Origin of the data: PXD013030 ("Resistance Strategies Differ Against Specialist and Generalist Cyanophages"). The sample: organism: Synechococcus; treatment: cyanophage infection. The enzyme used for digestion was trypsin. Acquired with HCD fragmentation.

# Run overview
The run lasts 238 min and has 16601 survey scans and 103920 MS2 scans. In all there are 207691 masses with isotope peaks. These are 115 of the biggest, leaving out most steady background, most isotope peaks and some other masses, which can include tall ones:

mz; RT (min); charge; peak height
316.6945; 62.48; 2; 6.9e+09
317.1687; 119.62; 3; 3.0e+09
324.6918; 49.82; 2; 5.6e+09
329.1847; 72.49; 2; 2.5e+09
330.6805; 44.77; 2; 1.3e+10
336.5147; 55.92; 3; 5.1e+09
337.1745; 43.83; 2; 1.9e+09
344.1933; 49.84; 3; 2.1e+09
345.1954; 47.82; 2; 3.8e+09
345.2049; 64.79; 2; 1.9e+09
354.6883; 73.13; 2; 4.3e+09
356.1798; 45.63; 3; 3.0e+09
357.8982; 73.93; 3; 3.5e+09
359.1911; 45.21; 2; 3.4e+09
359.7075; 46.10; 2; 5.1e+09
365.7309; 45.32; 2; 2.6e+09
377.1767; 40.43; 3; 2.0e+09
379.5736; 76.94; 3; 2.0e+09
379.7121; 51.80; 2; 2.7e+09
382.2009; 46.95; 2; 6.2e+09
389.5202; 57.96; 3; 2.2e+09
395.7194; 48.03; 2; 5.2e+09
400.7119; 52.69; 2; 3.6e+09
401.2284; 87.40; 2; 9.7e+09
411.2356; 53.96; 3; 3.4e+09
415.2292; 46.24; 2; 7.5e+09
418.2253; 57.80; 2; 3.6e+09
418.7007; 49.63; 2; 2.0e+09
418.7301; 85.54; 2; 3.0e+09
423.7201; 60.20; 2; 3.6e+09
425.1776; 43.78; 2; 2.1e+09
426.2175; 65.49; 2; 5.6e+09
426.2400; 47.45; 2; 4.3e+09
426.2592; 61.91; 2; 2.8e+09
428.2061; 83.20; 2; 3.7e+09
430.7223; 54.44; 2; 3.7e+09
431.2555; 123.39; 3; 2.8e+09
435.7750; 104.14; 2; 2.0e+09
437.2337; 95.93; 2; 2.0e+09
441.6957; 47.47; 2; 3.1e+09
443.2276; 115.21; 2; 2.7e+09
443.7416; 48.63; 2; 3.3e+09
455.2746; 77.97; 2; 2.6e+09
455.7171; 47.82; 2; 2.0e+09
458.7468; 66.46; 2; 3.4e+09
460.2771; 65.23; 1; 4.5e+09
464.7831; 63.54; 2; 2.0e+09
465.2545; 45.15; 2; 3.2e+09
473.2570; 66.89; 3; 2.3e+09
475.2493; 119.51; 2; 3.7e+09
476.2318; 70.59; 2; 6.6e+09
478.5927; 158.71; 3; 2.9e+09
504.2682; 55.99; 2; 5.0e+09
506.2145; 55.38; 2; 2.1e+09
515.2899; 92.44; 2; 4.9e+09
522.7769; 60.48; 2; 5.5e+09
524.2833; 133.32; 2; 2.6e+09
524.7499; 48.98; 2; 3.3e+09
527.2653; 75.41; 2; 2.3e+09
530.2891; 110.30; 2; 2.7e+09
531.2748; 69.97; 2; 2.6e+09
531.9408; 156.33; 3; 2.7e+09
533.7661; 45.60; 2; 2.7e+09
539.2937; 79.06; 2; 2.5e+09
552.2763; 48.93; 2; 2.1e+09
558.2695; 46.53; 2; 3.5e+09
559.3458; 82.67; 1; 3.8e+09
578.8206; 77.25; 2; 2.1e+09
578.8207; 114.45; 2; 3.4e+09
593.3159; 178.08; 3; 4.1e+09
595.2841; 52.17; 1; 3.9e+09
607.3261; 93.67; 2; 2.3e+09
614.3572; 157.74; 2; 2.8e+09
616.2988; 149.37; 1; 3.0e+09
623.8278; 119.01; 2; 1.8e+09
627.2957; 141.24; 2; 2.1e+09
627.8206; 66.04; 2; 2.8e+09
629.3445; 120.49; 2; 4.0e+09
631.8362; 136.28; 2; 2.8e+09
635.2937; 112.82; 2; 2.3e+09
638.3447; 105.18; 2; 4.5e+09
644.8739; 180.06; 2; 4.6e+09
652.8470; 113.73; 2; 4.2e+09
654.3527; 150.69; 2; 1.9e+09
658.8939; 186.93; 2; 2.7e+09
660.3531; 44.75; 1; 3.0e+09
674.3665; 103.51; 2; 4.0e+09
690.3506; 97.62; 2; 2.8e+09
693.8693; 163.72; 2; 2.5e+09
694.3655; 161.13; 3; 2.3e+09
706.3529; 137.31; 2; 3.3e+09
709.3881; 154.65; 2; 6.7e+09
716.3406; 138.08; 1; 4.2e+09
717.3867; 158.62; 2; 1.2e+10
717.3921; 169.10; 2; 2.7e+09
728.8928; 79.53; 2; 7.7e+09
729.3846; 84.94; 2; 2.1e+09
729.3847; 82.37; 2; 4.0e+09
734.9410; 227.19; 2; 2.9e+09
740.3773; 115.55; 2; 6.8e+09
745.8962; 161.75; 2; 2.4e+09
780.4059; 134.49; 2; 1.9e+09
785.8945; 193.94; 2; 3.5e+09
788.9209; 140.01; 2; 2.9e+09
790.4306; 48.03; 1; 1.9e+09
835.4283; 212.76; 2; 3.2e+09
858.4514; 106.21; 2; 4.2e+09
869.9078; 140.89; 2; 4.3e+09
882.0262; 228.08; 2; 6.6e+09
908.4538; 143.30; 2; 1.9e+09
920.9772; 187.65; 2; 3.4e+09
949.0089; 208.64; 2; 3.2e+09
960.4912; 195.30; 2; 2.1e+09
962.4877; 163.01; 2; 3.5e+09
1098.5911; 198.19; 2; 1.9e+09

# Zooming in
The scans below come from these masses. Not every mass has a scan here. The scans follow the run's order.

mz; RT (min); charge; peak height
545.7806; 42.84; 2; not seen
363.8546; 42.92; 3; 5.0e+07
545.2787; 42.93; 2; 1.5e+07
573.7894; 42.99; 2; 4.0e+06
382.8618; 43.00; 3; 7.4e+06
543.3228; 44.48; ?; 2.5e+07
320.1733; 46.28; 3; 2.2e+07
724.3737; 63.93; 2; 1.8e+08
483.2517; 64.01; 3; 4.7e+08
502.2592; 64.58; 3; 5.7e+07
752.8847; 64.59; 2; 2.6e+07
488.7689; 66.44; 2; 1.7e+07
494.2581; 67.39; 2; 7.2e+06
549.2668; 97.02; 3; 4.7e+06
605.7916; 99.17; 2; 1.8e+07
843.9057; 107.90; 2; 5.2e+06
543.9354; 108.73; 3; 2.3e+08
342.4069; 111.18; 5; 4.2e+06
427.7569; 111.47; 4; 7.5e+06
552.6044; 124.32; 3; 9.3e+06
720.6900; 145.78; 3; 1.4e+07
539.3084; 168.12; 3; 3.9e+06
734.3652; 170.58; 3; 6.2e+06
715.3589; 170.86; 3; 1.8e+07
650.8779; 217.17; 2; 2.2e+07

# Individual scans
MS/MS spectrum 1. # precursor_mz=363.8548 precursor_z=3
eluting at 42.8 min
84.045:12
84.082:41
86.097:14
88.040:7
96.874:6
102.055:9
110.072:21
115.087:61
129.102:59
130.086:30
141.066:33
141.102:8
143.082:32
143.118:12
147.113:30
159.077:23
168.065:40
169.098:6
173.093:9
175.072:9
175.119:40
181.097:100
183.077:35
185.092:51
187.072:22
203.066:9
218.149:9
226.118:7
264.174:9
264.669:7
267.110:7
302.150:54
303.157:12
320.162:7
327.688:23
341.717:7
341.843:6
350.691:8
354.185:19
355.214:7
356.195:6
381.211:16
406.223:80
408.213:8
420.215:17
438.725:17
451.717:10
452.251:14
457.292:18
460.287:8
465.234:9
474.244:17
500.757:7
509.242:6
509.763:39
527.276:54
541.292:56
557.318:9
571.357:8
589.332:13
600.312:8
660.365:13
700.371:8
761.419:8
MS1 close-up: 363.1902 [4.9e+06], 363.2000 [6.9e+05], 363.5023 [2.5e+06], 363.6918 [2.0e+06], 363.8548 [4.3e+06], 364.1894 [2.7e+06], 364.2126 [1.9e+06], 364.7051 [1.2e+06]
Match: AAADTAEANKK
Confidence: fairly confident, 90%
Assigned peaks: a(2) (115.087), y(1)-H2O (129.102), immonium K-NH3 (84.082), y(10)++ (509.763), b(2) (143.082), y(1)-NH3 (130.086), y(1) (147.113), y(9)++ (474.244), y(8)++ (438.725), y(7)++ (381.211), y(5) (589.332), y(6) (660.365), immonium E-H2O (84.045), immonium E (102.055), y(9)-H2O++ (465.234), y(7) (761.419), y(4) (460.287), immonium D (88.040), y(10)-H2O++ (500.757)

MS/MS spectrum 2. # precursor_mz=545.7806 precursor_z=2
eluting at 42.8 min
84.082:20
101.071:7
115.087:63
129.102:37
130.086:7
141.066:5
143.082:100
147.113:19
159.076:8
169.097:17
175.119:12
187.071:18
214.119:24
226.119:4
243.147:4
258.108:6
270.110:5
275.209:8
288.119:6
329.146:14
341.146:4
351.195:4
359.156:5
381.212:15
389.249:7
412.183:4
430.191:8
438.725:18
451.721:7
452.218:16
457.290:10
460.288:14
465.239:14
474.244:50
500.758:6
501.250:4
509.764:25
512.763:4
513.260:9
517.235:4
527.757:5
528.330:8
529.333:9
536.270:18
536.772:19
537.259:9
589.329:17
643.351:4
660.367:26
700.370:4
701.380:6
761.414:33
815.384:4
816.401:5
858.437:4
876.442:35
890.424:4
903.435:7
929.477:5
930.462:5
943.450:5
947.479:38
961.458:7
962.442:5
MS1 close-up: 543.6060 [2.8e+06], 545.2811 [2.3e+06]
Match: AAADTAEANKK as its M+1 isotope
Confidence: confident, 99%
Assigned peaks: b(2) (143.082), a(2) (115.087), y(9)++ (474.244), y(9) (947.479), y(1)-H2O (129.102), y(8) (876.442), y(7) (761.414), y(6) (660.367), y(10)++ (509.764), b(3) (214.119), immonium K-NH3 (84.082), y(1) (147.113), parent-NH3++ (536.772), parent-H2O++ (536.270), AD internal (187.071), y(8)++ (438.725), y(5) (589.329), y(7)++ (381.212), y(9)-H2O++ (465.239), y(4) (460.288), b(4) (329.146), AD-CO internal (159.076), b(5) (430.191), y(2) (275.209), y(1)-NH3 (130.086), y(3) (389.249), ADT internal (288.119), AAD internal (258.108), y(10)-H2O++ (500.758), b(10) (943.450), y(9)-H2O (929.477), y(9)-NH3 (930.462), AADT internal (359.156), ADT-H2O internal (270.110), b(5)-H2O (412.183), y(8)-H2O (858.437), y(10)-NH3++ (501.250), NK internal (243.147)

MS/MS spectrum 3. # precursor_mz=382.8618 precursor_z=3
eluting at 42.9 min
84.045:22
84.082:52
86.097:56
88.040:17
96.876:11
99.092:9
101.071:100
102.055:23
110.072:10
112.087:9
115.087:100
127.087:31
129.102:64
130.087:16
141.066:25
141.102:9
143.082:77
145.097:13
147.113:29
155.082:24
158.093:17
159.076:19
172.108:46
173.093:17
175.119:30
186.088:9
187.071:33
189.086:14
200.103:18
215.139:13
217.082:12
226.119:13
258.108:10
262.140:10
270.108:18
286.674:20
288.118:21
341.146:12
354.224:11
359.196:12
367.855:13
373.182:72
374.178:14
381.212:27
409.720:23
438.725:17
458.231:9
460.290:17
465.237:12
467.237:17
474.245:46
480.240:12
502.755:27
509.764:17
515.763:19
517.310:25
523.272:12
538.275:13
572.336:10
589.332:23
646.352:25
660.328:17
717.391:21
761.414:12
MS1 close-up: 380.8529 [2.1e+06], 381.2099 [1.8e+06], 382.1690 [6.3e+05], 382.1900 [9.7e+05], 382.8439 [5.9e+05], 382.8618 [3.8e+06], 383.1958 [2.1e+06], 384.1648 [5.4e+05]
Relative to scan 1, the neutral mass is about 57.02 Da heavier. Recurring here: that scan's b(2) and y(1). Shifted by that mass, divided by the ion's charge: scan 1's y(4) to 517.310, y(5) to 646.352, y(6) to 717.391, y(7)++ to 409.720, y(8)++ to 467.237.
Match: AAADTAEANK[Carbamidomethyl]K
Confidence: tentative, 55%
Also possible: AAADTAE[Carbamidomethyl]ANKK (doubtful, 10%)
The peaks do not settle the modification site.
Assigned peaks (first sequence): a(2) (115.087), b(2) (143.082), y(1)-H2O (129.102), immonium K-NH3 (84.082), y(1) (147.113), y(9)++ (502.755), y(5) (646.352), y(4) (517.310), immonium E (102.055), y(7)++ (409.720), immonium E-H2O (84.045), y(6) (717.391), ADT internal (288.118), ADT-H2O internal (270.108), y(8)++ (467.237), immonium D (88.040), y(1)-NH3 (130.087), y(10)++ (538.275), y(6)++ (359.196), AAD internal (258.108), y(8)-H2O++ (458.231)

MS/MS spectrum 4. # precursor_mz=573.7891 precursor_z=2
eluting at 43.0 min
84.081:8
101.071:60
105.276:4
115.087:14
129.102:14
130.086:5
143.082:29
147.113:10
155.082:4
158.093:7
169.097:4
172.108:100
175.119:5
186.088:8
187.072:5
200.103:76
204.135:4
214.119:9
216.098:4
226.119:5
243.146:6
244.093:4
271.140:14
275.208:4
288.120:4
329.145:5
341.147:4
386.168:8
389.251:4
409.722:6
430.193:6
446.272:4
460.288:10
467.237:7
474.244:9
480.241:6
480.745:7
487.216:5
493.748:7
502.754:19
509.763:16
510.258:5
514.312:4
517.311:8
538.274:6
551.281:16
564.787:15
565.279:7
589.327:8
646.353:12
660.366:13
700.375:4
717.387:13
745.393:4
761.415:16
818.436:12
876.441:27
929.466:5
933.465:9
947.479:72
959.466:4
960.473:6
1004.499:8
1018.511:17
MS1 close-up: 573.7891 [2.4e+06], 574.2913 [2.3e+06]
Match: [Carbamidomethyl]-AAADTAEANKK
Confidence: doubtful, 35%
Also possible: AAADTAE[Carbamidomethyl]ANKK (doubtful, 15%)
The peaks do not settle the modification site.
Assigned peaks (first sequence): a(2) (172.108), b(2) (200.103), y(9) (947.479), a(1) (101.071), AA internal (143.082), y(8) (876.441), y(10) (1018.511), y(7) (761.415), y(10)++ (509.763), parent-H2O++ (564.787), b(3) (271.140), AA-CO internal (115.087), y(1)-H2O (129.102), y(6) (660.366), y(1) (147.113), y(4) (460.288), y(9)++ (474.244), AN internal (186.088), b(4) (386.168), immonium K-NH3 (84.081), y(5) (589.327), parent-NH3++ (565.279), AN-CO internal (158.093), a(3) (243.146), y(9)-H2O (929.466), y(1)-NH3 (130.086), b(5) (487.216), AD internal (187.072), y(3) (389.251), ADT internal (288.120), y(2) (275.208)

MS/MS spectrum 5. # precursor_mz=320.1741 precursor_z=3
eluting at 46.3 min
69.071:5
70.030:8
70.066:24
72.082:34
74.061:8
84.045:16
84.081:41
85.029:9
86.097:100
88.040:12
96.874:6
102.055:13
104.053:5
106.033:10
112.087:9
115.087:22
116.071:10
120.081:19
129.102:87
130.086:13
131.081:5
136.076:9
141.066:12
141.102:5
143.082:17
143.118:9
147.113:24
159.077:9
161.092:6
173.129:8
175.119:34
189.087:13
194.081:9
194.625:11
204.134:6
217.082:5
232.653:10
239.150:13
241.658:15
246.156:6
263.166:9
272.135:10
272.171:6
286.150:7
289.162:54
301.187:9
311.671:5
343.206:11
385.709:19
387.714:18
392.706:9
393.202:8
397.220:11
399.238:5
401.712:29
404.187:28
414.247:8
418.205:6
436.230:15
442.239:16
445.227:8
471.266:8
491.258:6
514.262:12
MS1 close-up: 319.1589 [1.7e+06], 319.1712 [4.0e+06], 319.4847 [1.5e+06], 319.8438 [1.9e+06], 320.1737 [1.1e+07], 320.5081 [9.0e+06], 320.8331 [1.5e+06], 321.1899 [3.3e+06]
Match: [Carbamidomethyl]-VREIDNR
Confidence: leaning, 70%
Also possible: VRE[Carbamidomethyl]IDNR (doubtful, 15%)
The peaks do not settle the modification site.
Assigned peaks (first sequence): immonium L/I (86.097), a(1) (129.102), y(2) (289.162), y(1) (175.119), immonium V (72.082), y(6)++ (401.712), y(3) (404.187), immonium E-H2O (84.045), b(3) (442.239), immonium E (102.055), immonium D (88.040), REID internal (514.262), y(2)-NH3 (272.135), immonium R-NH3 (112.087), y(3)-NH3++ (194.081), b(6)++ (392.706), a(3) (414.247), y(6)-NH3++ (393.202), RE internal (286.150), REI internal (399.238)

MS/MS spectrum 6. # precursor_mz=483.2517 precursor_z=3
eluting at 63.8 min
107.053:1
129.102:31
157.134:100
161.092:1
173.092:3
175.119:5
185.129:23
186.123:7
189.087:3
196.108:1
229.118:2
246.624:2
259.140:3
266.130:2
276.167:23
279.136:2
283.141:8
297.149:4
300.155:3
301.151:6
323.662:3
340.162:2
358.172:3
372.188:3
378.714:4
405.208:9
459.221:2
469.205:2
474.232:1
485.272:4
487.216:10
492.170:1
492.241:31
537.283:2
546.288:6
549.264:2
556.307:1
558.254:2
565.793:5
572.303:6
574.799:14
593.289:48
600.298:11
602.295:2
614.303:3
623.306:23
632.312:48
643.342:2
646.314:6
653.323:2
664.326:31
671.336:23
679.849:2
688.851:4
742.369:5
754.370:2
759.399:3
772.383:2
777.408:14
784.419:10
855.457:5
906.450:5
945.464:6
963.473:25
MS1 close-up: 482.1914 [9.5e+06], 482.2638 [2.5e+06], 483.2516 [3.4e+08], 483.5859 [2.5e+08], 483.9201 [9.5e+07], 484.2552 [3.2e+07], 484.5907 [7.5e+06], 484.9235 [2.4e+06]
Match: AIDGKGEIATSETR
Confidence: confident, 99%
Assigned peaks: a(2) (157.134), y(5) (593.289), y(12)++ (632.312), y(4) (492.241), y(6) (664.326), y(9) (963.473), y(2) (276.167), y(12)-H2O++ (623.306), b(7) (671.336), b(2) (185.129), y(7) (777.408), y(11)++ (574.799), b(8) (784.419), y(3) (405.208), GK internal (186.123), y(6)-H2O (646.314), y(10)++ (546.288), y(9)-H2O (945.464), DGK internal (301.151), y(8) (906.450), y(1) (175.119), b(9) (855.457), y(11)-H2O++ (565.793), y(5)++ (297.149), b(5) (485.272), y(13)++ (688.851), y(7)-H2O (759.399), b(3) (300.155), DGKG internal (358.172), TS internal (189.087), y(2)-NH3 (259.140), GKGE internal (372.188), AT internal (173.092), y(6)-H2O++ (323.662), y(13)-H2O++ (679.849), a(7) (643.342), y(4)++ (246.624), y(10)-H2O++ (537.283), ID internal (229.118), b(7)-H2O (653.323), y(4)-H2O (474.232), TS-CO internal (161.092)

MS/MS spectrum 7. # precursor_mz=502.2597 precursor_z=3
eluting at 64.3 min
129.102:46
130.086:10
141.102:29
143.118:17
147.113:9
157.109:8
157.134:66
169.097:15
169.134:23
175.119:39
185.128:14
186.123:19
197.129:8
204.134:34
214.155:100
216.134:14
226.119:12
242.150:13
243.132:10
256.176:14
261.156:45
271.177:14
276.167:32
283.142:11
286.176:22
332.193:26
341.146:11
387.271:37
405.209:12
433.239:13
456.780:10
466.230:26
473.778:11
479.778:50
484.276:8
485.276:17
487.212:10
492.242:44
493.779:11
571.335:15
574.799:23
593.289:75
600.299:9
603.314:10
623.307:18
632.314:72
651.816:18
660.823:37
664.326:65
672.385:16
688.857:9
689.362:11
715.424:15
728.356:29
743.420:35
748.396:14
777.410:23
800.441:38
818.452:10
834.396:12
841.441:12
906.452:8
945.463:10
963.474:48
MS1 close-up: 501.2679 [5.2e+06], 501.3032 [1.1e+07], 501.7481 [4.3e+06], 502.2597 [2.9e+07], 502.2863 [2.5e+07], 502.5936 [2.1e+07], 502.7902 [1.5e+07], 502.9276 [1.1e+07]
Match: [Carbamidomethyl]-AIDGKGEIATSETR
Confidence: tentative, 40%
Also possible: AIDGK[Carbamidomethyl]GEIATSETR (doubtful, 30%)
The peaks do not settle the modification site.
Assigned peaks (first sequence): a(2) (214.155), y(5) (593.289), y(12)++ (632.314), IA-CO internal (157.134), y(6) (664.326), y(9) (963.474), y(4) (492.242), y(1) (175.119), y(2) (276.167), b(7) (728.356), y(7) (777.410), y(11)++ (574.799), IAT internal (286.176), GK internal (186.123), y(12)-H2O++ (623.307), IA internal (185.128), b(2) (242.150), b(8) (841.441), y(3) (405.209), y(13)++ isotope (689.362), EI internal (243.132), y(9)-H2O (945.463), y(13)++ (688.857), y(1)-H2O (157.109), y(8) (906.452)

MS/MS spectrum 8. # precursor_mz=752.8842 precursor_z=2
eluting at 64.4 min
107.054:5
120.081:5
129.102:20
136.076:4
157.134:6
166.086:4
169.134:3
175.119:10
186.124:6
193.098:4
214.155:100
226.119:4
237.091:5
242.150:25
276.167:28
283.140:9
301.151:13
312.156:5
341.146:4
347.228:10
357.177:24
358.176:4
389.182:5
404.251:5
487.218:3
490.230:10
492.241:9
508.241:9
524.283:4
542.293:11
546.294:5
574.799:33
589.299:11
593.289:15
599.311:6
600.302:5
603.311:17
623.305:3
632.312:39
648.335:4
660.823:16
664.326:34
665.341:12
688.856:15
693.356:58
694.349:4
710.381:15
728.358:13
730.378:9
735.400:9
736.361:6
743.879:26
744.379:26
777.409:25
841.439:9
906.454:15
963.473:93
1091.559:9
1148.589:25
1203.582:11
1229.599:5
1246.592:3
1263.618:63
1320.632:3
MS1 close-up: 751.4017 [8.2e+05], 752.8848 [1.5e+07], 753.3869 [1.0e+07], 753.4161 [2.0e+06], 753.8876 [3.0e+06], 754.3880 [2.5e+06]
Against scan 6, the neutral mass is about 57.02 Da heavier. Shared peaks include that scan's y(6), y(7), y(8), y(9), y(10)++, y(11)++, y(12)++ and y(13)++. Moved by the same mass: that scan's b(2) to 242.150, b(3) to 357.177, b(5) to 542.293, b(7) to 728.358, b(8) to 841.439.
Match: [Carbamidomethyl]-AIDGKGEIATSETR
Confidence: leaning, 75%
Assigned peaks: a(2) (214.155), y(9) (963.473), y(12) (1263.618), y(12)++ (632.312), y(6) (664.326), y(11)++ (574.799), y(2) (276.167), parent-H2O++ isotope (744.379), parent-H2O++ (743.879), y(7) (777.409), b(2) (242.150), y(11) (1148.589), b(3) (357.177), y(8) (906.454), y(13)++ (688.856), y(5) (593.289), DGK internal (301.151), b(7) (728.358), b(5) (542.293), y(1) (175.119), y(4) (492.241), b(8) (841.439), y(10) (1091.559), GK internal (186.124), b(6) (599.311), b(12) (1229.599), y(10)++ (546.294), b(5)-H2O (524.283), y(12)-NH3 (1246.592), y(12)-H2O++ (623.305)

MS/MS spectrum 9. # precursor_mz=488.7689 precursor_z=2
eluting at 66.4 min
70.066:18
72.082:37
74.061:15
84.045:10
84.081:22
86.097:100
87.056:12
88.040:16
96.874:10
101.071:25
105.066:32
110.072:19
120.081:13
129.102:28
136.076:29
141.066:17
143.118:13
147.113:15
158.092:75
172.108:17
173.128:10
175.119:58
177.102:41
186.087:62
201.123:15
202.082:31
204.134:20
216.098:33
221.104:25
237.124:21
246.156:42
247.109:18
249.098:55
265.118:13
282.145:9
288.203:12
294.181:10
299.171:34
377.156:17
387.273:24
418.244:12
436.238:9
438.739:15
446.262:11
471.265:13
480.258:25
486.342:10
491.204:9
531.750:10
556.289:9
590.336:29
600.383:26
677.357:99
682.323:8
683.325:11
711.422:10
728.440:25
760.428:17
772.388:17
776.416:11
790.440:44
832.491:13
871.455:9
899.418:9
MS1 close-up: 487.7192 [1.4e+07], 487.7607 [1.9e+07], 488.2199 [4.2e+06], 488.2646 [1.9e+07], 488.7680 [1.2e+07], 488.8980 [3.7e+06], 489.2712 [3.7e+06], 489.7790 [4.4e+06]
Match: [Gln->pyro-Glu]-QHQNVVIR
Confidence: confident, 99%
Assigned peaks: immonium L/I (86.097), y(1)-NH3 (158.092), y(1) (175.119), b(2) (249.098), immonium V (72.082), y(5) (600.383), immonium Q (101.071), parent-NH3++ (480.258), a(2) (221.104), y(6) (728.440), y(3) (387.273), immonium H (110.072), b(3) (377.156), immonium N (87.056), y(2) (288.203), y(6)-NH3 (711.422), y(4) (486.342), a(1) (84.045), b(4) (491.204)

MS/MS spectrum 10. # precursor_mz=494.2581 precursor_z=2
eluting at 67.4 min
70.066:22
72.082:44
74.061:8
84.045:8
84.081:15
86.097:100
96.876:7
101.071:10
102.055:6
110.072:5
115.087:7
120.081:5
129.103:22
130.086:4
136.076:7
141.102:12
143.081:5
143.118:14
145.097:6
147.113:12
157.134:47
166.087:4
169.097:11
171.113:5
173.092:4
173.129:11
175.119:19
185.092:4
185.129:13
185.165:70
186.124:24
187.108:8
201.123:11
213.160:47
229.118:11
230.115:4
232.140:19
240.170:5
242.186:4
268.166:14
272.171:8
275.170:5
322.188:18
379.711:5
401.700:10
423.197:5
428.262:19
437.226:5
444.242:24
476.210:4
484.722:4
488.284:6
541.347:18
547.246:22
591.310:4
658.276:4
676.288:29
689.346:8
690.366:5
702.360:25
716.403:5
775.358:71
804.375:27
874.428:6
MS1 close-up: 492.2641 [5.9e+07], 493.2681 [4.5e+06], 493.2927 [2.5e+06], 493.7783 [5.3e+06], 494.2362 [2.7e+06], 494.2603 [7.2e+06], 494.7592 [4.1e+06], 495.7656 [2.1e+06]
Match: IVVEAEDGR
Confidence: confident, 99%
Assigned peaks: immonium L/I (86.097), y(7) (775.358), a(2) (185.165), b(2) (213.160), immonium V (72.082), y(6) (676.288), y(5) (547.246), y(1) (175.119), y(2) (232.140), VE internal (229.118), VE-CO internal (201.123), immonium E-H2O (84.045), y(8) (874.428), immonium E (102.055), y(4) (476.210), y(6)-H2O (658.276)

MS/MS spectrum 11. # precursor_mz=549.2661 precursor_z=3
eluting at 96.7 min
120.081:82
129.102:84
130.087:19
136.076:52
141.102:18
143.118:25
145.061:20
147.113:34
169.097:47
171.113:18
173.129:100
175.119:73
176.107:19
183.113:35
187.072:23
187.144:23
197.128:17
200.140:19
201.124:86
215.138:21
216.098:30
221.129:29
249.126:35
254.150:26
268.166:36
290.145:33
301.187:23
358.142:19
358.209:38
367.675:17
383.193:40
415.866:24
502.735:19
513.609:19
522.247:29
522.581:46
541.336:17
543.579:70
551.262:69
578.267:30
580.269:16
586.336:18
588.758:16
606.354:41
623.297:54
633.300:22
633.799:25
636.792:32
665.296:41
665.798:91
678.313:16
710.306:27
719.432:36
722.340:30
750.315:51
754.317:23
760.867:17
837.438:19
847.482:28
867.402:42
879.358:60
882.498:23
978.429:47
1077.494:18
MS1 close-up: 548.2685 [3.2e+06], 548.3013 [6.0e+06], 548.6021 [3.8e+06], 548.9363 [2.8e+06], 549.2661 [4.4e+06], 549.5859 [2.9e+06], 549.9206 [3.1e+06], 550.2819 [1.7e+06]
Match: EGITPAVVEGDSYH[Oxidation]R
Confidence: leaning, 70%
Assigned peaks: y(1) (175.119), y(7) (879.358), y(11)++ (623.297), immonium Y (136.076), y(6) (750.315), y(8) (978.429), b(4)-H2O (383.193), PAV internal (268.166), y(4) (578.267), b(2) (187.072), y(9) (1077.494)

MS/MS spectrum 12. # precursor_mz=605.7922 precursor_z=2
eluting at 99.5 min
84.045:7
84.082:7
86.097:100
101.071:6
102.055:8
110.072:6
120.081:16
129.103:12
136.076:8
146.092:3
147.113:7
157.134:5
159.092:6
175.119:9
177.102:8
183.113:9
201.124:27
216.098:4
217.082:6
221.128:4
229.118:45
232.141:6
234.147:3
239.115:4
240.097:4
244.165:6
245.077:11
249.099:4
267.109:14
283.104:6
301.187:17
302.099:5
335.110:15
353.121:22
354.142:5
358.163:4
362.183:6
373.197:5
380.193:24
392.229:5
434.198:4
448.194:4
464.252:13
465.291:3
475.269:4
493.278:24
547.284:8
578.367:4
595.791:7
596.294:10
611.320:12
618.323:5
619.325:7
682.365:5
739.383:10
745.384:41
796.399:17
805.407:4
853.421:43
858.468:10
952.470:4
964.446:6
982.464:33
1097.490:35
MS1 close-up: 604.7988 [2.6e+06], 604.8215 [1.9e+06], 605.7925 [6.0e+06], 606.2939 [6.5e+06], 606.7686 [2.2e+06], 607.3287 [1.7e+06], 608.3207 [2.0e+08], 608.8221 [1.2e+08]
Match: IDEGGGAFYGPK
Confidence: confident, 99%
Assigned peaks: immonium L/I (86.097), b(2) (229.118), y(9) (853.421), y(11) (1097.490), y(10) (982.464), a(2) (201.124), y(3) (301.187), y(8) (796.399), immonium F (120.081), y(4) (464.252), y(1)-H2O (129.103), y(5) (611.320), DE internal (245.077), y(7) (739.383), immonium Y (136.076), immonium E (102.055), y(1) (147.113), immonium K-NH3 (84.082), immonium E-H2O (84.045), y(10)-H2O (964.446), y(2) (244.165), DE-CO internal (217.082), DEG internal (302.099), b(3) (358.163)

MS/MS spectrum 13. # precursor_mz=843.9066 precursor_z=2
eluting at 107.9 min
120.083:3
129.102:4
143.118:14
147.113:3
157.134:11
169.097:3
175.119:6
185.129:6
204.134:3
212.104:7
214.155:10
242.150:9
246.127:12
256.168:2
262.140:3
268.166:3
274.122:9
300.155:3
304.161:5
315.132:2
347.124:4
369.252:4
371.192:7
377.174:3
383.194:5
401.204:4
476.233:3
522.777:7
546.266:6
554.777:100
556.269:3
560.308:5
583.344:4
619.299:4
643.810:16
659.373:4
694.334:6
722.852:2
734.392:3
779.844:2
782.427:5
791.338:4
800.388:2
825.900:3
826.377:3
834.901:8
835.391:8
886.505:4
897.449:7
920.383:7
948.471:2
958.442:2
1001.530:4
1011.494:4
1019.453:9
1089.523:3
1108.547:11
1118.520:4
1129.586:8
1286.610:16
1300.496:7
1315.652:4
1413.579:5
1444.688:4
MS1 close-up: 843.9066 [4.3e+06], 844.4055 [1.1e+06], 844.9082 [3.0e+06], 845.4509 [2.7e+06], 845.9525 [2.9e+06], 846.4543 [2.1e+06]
Match: EGITPAVVEGDSYH[Carbamidomethyl]R
Confidence: leaning, 70%
Assigned peaks: y(11) (1286.610), y(11)++ (643.810), y(8) (1019.453), parent-NH3++ (835.391), parent-H2O++ (834.901), y(7) (920.383), y(1) (175.119), y(12)++ (694.334), b(4)-H2O (383.194), y(6) (791.338), b(4) (401.204), y(4) (619.299), y(9) (1118.520), b(3) (300.155), PAV internal (268.166)

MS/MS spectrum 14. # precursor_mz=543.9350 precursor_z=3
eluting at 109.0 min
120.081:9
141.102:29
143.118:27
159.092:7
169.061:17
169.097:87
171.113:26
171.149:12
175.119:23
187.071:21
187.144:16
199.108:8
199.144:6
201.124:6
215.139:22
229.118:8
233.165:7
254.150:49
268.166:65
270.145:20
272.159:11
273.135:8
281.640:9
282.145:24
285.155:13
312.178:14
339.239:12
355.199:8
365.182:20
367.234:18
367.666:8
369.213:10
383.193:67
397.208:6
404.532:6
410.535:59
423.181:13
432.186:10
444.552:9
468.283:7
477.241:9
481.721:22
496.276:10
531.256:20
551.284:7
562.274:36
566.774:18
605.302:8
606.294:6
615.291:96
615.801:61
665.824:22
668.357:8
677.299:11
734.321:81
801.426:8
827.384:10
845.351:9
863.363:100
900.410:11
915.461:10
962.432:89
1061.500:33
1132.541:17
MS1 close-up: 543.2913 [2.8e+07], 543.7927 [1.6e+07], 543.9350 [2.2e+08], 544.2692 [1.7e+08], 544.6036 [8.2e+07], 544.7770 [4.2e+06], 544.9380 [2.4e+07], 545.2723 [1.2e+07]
Match: EGITPAVVEGDSYHR
Confidence: confident, 99%
Assigned peaks: y(7) (863.363), y(8) (962.432), PA internal (169.097), y(6) (734.321), b(4)-H2O (383.193), PAV internal (268.166), y(4) (562.274), y(9) (1061.500), PA-CO internal (141.102), GI-CO internal (143.118), GI internal (171.113), b(3)-H2O (282.145), y(1) (175.119), y(12)++ (665.824), IT internal (215.139), y(8)++ (481.721), b(2) (187.071), y(9)++ (531.256), TPA internal (270.145), PAVV internal (367.234), y(10)++ (566.774), y(10) (1132.541), b(2)-H2O (169.061), IT-CO internal (187.144), y(2) (312.178), y(7)-H2O++ (423.181), VV-CO internal (171.149), y(5) (677.299), a(3) (272.159), GITP internal (369.213), y(7)++ (432.186), PAVVE internal (496.276), y(7)-H2O (845.351), y(4)++ (281.640), TP internal (199.108), y(6)++ (367.666), VE internal (229.118), b(7) (668.357), b(6)-H2O (551.284), VE-CO internal (201.124), VV internal (199.144), y(11)-H2O++ (606.294)

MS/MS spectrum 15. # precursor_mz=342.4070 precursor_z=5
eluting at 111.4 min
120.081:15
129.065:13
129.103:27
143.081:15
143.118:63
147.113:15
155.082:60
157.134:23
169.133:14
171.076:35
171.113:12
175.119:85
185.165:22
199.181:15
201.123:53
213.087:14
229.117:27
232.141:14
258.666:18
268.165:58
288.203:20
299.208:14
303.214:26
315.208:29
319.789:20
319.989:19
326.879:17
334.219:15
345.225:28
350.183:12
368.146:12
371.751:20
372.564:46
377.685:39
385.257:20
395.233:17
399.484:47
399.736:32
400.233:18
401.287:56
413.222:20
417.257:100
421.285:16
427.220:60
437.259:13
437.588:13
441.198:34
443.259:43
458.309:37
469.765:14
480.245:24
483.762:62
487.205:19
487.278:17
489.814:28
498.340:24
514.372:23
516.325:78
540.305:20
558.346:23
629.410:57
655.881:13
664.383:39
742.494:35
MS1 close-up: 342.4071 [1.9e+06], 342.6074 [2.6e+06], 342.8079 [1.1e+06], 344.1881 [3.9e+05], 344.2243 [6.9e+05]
Match: LPGLPDHHVLLVNKR
Confidence: confident, 99%
Assigned peaks: y(3) (417.257), y(1) (175.119), y(4) (516.325), GL-CO internal (143.118), b(9)++ (483.762), PG internal (155.082), b(3) (268.165), y(5) (629.410), y(9)+++ (372.564), y(11)+++ (443.259), y(11)++ (664.383), y(6) (742.494), y(5)++ (315.208), y(8)++ (489.814), y(2) (303.214), PGLPD internal (480.245), y(9)++ (558.346), y(14)^5 (319.789), b(10)++ (540.305), y(6)++ (371.751), PDHH internal (487.205), y(14)^5 isotope (319.989), y(3)-NH3 (400.233), y(4)++ (258.666), HHVL internal (487.278), y(8)+++ (326.879), y(7)++ (421.285), PD internal (213.087), GL internal (171.113)

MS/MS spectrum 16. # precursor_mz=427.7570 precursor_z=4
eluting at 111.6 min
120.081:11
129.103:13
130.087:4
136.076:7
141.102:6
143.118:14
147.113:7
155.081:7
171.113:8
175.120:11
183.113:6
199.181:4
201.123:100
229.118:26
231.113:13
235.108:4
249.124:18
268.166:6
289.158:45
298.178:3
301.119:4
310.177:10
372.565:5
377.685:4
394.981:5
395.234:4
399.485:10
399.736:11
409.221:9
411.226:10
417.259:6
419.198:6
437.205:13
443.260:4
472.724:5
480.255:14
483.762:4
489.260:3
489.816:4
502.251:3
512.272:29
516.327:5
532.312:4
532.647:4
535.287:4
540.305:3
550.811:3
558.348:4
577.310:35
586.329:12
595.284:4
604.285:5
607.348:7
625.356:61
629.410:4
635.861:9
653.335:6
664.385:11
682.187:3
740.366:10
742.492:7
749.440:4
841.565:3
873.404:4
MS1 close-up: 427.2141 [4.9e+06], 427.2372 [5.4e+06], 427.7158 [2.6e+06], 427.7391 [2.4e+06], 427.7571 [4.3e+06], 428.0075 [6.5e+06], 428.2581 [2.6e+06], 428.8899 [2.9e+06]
Same neutral mass as scan 15, in a different charge state and at about the same time. Shared peaks include that scan's y(4), y(5), y(6), y(8)++, y(9)++, y(9)+++, y(11)++ and y(11)+++.
Match: LPGLPDHHVLLVNKR
Confidence: fairly confident, 90%
Assigned peaks: y(1) (175.120), y(11)++ (664.385), y(14)++++ isotope (399.736), y(14)++++ (399.485), y(6) (742.492), y(10)-NH3++ (607.348), y(3) (417.259), b(3) (268.166), y(9)+++ (372.565), y(4) (516.327), y(11)+++ (443.260), y(14)+++ isotope (532.647), y(9)++ (558.348), y(8)++ (489.816), y(5) (629.410), y(14)+++ (532.312), y(13)++ (749.440), b(9)++ (483.762), y(7) (841.565), b(10)++ (540.305)

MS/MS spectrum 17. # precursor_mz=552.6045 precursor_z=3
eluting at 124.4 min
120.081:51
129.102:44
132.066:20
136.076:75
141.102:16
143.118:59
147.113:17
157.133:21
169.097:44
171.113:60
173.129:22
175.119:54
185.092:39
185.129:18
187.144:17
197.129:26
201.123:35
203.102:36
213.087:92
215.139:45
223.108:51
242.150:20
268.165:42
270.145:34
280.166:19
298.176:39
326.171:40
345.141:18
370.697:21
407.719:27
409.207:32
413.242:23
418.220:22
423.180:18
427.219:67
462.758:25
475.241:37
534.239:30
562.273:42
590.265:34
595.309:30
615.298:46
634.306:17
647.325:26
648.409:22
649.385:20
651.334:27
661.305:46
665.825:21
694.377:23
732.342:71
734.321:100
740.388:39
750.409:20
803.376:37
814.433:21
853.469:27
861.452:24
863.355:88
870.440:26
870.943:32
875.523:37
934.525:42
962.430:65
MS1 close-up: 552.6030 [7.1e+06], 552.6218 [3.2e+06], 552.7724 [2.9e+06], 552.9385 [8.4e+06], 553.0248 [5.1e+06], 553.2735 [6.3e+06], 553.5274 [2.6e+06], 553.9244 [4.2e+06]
Compared with scan 14, this peptide measures about 26.01 Da heavier. Shared peaks include that scan's y(1), y(4), y(6), y(8) and y(12)++. Shifted by that mass: that scan's b(2) to 213.087, b(7) to 694.377.
Match: [Delta:H(2)C(2)]-EGITPAVVEGDSYHR
Confidence: fairly confident, 90%
Assigned peaks: y(6) (734.321), b(2) (213.087), immonium Y (136.076), b(14)-H2O++ (732.342), b(4) (427.219), y(8) (962.430), GI internal (171.113), GI-CO internal (143.118), y(1) (175.119), y(11)++ (615.298), IT internal (215.139), PA internal (169.097), PAV internal (268.165), y(4) (562.273), b(3) (326.171), a(2) (185.092), a(3) (298.176), y(3) (475.241), TPA internal (270.145), b(4)-H2O (409.207), b(6) (595.309), IT-H2O internal (197.129), b(7) (694.377), y(12)++ (665.825), y(7)-H2O++ (423.180), IT-CO internal (187.144), PA-CO internal (141.102)

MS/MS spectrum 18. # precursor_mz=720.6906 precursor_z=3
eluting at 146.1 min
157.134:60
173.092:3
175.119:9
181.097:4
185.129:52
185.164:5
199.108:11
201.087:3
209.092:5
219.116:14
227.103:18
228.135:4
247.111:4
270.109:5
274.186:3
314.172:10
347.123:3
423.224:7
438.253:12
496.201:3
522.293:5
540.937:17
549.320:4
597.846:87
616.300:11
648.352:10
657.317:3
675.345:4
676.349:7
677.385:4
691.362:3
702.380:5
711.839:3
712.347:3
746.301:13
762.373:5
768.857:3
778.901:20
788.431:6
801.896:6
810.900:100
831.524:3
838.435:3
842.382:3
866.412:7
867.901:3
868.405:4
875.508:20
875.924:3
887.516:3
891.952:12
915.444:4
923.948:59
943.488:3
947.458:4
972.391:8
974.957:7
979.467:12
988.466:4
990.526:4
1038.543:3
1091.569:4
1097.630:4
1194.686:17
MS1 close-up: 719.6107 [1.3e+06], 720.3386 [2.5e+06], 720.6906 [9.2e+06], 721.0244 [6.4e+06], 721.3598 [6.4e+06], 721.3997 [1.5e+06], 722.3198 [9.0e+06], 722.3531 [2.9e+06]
Match: ALEPEPGDM[Oxidation]LTDPQKVFEK
Confidence: confident, 99%
Assigned peaks: y(14)++ (810.900), a(2) (157.134), y(16)++ (923.948), b(2) (185.129), y(14)-CH4SO++ (778.901), EP internal (227.103), y(17)-H2O++ (979.467), y(16)-CH4SO++ (891.952), y(7)++ (438.253), EP-CO internal (199.108), y(16)+++ (616.300), b(3) (314.172), y(3) (423.224), y(15)-H2O++ (866.412), y(11)++ (676.349), y(14)-H2O++ (801.896), EP-H2O internal (209.092), y(4) (522.293), PGD internal (270.109), y(13)++ (762.373), y(9) (1091.569), y(17)++ (988.466), y(8) (990.526), y(16)-NH3++ (915.444), PEPGD internal (496.201)

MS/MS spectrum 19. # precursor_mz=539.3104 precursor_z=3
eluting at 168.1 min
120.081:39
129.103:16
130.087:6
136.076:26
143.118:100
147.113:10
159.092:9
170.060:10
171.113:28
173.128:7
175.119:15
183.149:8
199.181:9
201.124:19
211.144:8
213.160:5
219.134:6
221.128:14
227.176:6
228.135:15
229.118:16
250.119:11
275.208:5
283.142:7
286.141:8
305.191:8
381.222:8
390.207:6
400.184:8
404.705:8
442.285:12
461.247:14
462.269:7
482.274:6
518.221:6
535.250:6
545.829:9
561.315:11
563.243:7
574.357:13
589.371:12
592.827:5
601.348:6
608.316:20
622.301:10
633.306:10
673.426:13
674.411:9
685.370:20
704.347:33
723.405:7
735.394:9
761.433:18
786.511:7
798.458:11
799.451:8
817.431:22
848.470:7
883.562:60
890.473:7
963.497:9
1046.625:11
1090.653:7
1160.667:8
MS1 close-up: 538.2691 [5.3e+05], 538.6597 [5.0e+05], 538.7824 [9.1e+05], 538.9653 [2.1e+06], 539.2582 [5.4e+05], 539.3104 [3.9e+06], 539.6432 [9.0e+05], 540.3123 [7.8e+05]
Match: GLGDINYPLVADLKK
Confidence: confident, 99%
Assigned peaks: a(2) (143.118), y(8) (883.562), b(2) (171.113), immonium Y (136.076), y(1)-H2O (129.103), b(3) (228.135), y(5) (574.357), y(6) (673.426), y(8)++ (442.285), y(9) (1046.625), y(1) (147.113), LGD internal (286.141), y(10) (1160.667), GDIN internal (400.184), y(13)++ (723.405), y(7) (786.511), y(1)-NH3 (130.087), y(2) (275.208)

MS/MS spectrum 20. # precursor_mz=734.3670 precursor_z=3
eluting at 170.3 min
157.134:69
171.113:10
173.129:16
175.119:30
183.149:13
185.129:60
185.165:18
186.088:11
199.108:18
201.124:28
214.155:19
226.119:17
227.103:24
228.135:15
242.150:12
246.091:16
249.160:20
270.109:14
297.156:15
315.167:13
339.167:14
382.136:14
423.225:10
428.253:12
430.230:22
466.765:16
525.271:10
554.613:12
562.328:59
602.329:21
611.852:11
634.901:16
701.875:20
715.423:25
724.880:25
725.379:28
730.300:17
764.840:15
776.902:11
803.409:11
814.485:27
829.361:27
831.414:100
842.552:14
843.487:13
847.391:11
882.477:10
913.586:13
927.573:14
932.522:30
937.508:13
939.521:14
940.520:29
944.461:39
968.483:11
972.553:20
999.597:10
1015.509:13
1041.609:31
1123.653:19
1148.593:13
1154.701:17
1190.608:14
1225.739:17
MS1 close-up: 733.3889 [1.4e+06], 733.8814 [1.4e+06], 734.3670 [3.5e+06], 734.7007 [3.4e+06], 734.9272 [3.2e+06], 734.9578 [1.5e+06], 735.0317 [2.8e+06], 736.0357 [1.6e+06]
Match: ALEPEPGDMLTDPQK[Carbamidomethyl]VFEK
Confidence: doubtful, 35%
Assigned peaks: y(14)++ (831.414), a(2) (157.134), b(2) (185.129), y(16)++ (944.461), y(7) (932.522), y(7)++ (466.765), PGD internal (270.109), y(9) (1148.593), y(3) (423.225)

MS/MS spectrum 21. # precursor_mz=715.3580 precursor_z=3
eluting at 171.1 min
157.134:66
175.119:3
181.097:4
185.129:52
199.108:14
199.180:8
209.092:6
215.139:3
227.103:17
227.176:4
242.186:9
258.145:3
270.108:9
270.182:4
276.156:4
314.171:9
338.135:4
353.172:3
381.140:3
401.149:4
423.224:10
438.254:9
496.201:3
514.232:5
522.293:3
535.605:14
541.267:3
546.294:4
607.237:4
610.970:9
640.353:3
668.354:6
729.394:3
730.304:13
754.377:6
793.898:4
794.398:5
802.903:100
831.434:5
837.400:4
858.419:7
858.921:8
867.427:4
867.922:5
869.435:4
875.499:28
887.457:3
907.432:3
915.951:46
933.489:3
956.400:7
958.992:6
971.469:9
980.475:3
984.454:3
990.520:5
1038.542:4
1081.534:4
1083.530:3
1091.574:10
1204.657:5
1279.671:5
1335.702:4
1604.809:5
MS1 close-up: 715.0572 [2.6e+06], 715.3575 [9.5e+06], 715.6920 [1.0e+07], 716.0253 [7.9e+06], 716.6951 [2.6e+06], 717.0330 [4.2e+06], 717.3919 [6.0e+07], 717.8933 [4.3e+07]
Compared with scan 18, this peptide measures about 16.00 Da lighter. Shared peaks include that scan's b(2), b(3), y(3), y(4), y(7)++, y(8) and y(9). Shifted by that mass, divided by the ion's charge: scan 18's y(11)++ to 668.354, y(13)++ to 754.377, y(14)++ to 802.903, y(16)++ to 915.951, y(16)+++ to 610.970.
Match: ALEPEPGDMLTDPQKVFEK
Confidence: confident, 99%
Assigned peaks: y(14)++ (802.903), a(2) (157.134), b(2) (185.129), y(16)++ (915.951), y(7) (875.499), EP internal (227.103), EP-CO internal (199.108), y(9) (1091.574), y(3) (423.224), y(7)++ (438.254), y(17)-H2O++ (971.469), y(16)+++ (610.970), b(3) (314.171), PGD internal (270.108), y(15)-H2O++ isotope (858.921), y(15)-H2O++ (858.419), EP-H2O internal (209.092), y(11)++ (668.354), y(13)++ (754.377), PGDML internal (514.232), y(14)-H2O++ isotope (794.398), y(8) (990.520), y(15)++ isotope (867.922), y(14) (1604.809), y(10) (1204.657), y(11) (1335.702), y(14)-H2O++ (793.898), y(15)++ (867.427), y(9)++ (546.294), PGDM internal (401.149), y(2) (276.156), y(4) (522.293), PQKVFE internal (729.394), y(17)++ (980.475), PEPGD internal (496.201), y(2)-H2O (258.145), LT internal (215.139), y(16)-NH3++ (907.432)

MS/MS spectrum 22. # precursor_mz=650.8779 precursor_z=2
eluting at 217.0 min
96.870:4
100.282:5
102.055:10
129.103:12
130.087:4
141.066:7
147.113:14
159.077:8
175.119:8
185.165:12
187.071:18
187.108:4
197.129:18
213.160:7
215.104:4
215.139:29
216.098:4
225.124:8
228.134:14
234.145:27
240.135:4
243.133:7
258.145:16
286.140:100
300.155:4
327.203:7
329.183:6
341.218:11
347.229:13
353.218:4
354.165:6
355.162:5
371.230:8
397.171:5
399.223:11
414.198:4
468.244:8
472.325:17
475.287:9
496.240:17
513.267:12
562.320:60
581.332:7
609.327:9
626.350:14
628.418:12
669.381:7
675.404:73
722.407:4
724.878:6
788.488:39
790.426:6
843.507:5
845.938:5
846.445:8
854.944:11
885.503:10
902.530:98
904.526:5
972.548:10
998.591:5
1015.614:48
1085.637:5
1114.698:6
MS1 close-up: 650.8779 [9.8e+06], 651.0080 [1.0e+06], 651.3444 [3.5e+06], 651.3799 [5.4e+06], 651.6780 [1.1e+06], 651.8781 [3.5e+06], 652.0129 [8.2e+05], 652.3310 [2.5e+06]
Match: ADVLNLLSQLSK
Confidence: confident, 99%
Assigned peaks: b(3) (286.140), y(8) (902.530), y(6) (675.404), y(5) (562.320), y(9) (1015.614), y(7) (788.488), y(2) (234.145), b(2) (187.071), b(5)-NH3 (496.240), a(3) (258.145), b(6) (626.350), y(1) (147.113), LN internal (228.134), y(3) (347.229), VL-CO internal (185.165), b(5) (513.267), y(1)-H2O (129.103), b(4) (399.223), LNL internal (341.218), y(8)-NH3 (885.503), y(4) (475.287), b(6)-NH3 (609.327), a(4) (371.230), a(2) (159.077), VL internal (213.160), VLN internal (327.203), LSQ internal (329.183), y(9)-NH3 (998.591), y(1)-NH3 (130.087), DV internal (215.104), DV-CO internal (187.108), SQ internal (216.098), b(7)-NH3 (722.407)
Probable second peptide in the scan: EIELEDHIENTGVALIR, charge 3, m/z 651.01; its peaks: y(1) (175.119), b(2) (243.133), y(4) (472.325), y(6) (628.418), y(8) (843.507), y(9) (972.548), y(10) (1085.637)

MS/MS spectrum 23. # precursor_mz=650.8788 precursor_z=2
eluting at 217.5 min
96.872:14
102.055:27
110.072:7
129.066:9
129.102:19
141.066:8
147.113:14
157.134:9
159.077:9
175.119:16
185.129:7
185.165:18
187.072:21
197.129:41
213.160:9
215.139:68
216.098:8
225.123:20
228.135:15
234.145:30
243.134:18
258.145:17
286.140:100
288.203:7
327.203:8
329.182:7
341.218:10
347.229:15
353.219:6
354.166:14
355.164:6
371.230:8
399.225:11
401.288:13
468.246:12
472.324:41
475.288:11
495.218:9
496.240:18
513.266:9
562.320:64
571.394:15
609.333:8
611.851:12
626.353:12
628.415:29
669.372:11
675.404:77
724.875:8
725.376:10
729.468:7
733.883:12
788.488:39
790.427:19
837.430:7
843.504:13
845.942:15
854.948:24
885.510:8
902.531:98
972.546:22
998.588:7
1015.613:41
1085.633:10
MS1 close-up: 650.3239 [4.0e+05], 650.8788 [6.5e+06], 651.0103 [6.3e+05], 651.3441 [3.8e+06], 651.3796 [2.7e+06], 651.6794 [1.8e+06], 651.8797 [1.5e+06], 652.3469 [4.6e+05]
Same precursor as scan 22 and at about the same time. The peaks in common include scan 22's y(2), y(3), y(4), y(5), y(6), y(7), y(8) and y(9).
Match: ADVLNLLSQLSK
Confidence: confident, 99%
Assigned peaks: b(3) (286.140), y(8) (902.531), y(6) (675.404), y(5) (562.320), y(9) (1015.613), y(7) (788.488), y(2) (234.145), b(2) (187.072), y(1)-H2O (129.102), b(5)-NH3 (496.240), VL-CO internal (185.165), a(3) (258.145), LN internal (228.135), y(3) (347.229), y(1) (147.113), b(6) (626.353), b(4) (399.225), y(4) (475.288), LNL internal (341.218), VL internal (213.160), a(2) (159.077), b(5) (513.266), VLN internal (327.203), a(4) (371.230), SQ internal (216.098), y(8)-NH3 (885.510), y(9)-NH3 (998.588), LSQ internal (329.182)
Probable second peptide in the scan: EIELEDHIENTGVALIR, charge 3, m/z 651.01; its peaks: y(1) (175.119), b(2) (243.134), y(2) (288.203), y(3) (401.288), y(4) (472.324), y(5) (571.394), y(6) (628.415), y(8) (843.504), y(9) (972.546), y(10) (1085.633)

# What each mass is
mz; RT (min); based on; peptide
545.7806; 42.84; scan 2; AAADTAEANKK as its M+1 isotope
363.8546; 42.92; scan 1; AAADTAEANKK
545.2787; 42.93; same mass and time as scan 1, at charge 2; AAADTAEANKK
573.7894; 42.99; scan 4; [Carbamidomethyl]-AAADTAEANKK (only a guess)
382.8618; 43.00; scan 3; AAADTAEANK[Carbamidomethyl]K (uncertain)
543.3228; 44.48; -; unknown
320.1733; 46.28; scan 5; [Carbamidomethyl]-VREIDNR (site uncertain)
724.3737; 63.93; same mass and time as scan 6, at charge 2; AIDGKGEIATSETR
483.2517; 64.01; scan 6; AIDGKGEIATSETR
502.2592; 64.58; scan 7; [Carbamidomethyl]-AIDGKGEIATSETR (only a guess)
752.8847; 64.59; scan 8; [Carbamidomethyl]-AIDGKGEIATSETR (uncertain)
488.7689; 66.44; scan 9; [Gln->pyro-Glu]-QHQNVVIR
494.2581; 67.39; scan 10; IVVEAEDGR
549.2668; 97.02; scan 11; EGITPAVVEGDSYH[Oxidation]R (uncertain)
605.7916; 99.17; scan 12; IDEGGGAFYGPK
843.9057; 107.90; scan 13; EGITPAVVEGDSYH[Carbamidomethyl]R (uncertain)
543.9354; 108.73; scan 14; EGITPAVVEGDSYHR
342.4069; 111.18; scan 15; LPGLPDHHVLLVNKR
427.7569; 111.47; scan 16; LPGLPDHHVLLVNKR
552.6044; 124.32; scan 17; [Delta:H(2)C(2)]-EGITPAVVEGDSYHR
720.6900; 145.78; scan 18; ALEPEPGDM[Oxidation]LTDPQKVFEK
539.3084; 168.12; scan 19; GLGDINYPLVADLKK
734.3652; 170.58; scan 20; ALEPEPGDMLTDPQK[Carbamidomethyl]VFEK (only a guess)
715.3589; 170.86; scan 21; ALEPEPGDMLTDPQKVFEK
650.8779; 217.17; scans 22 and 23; ADVLNLLSQLSK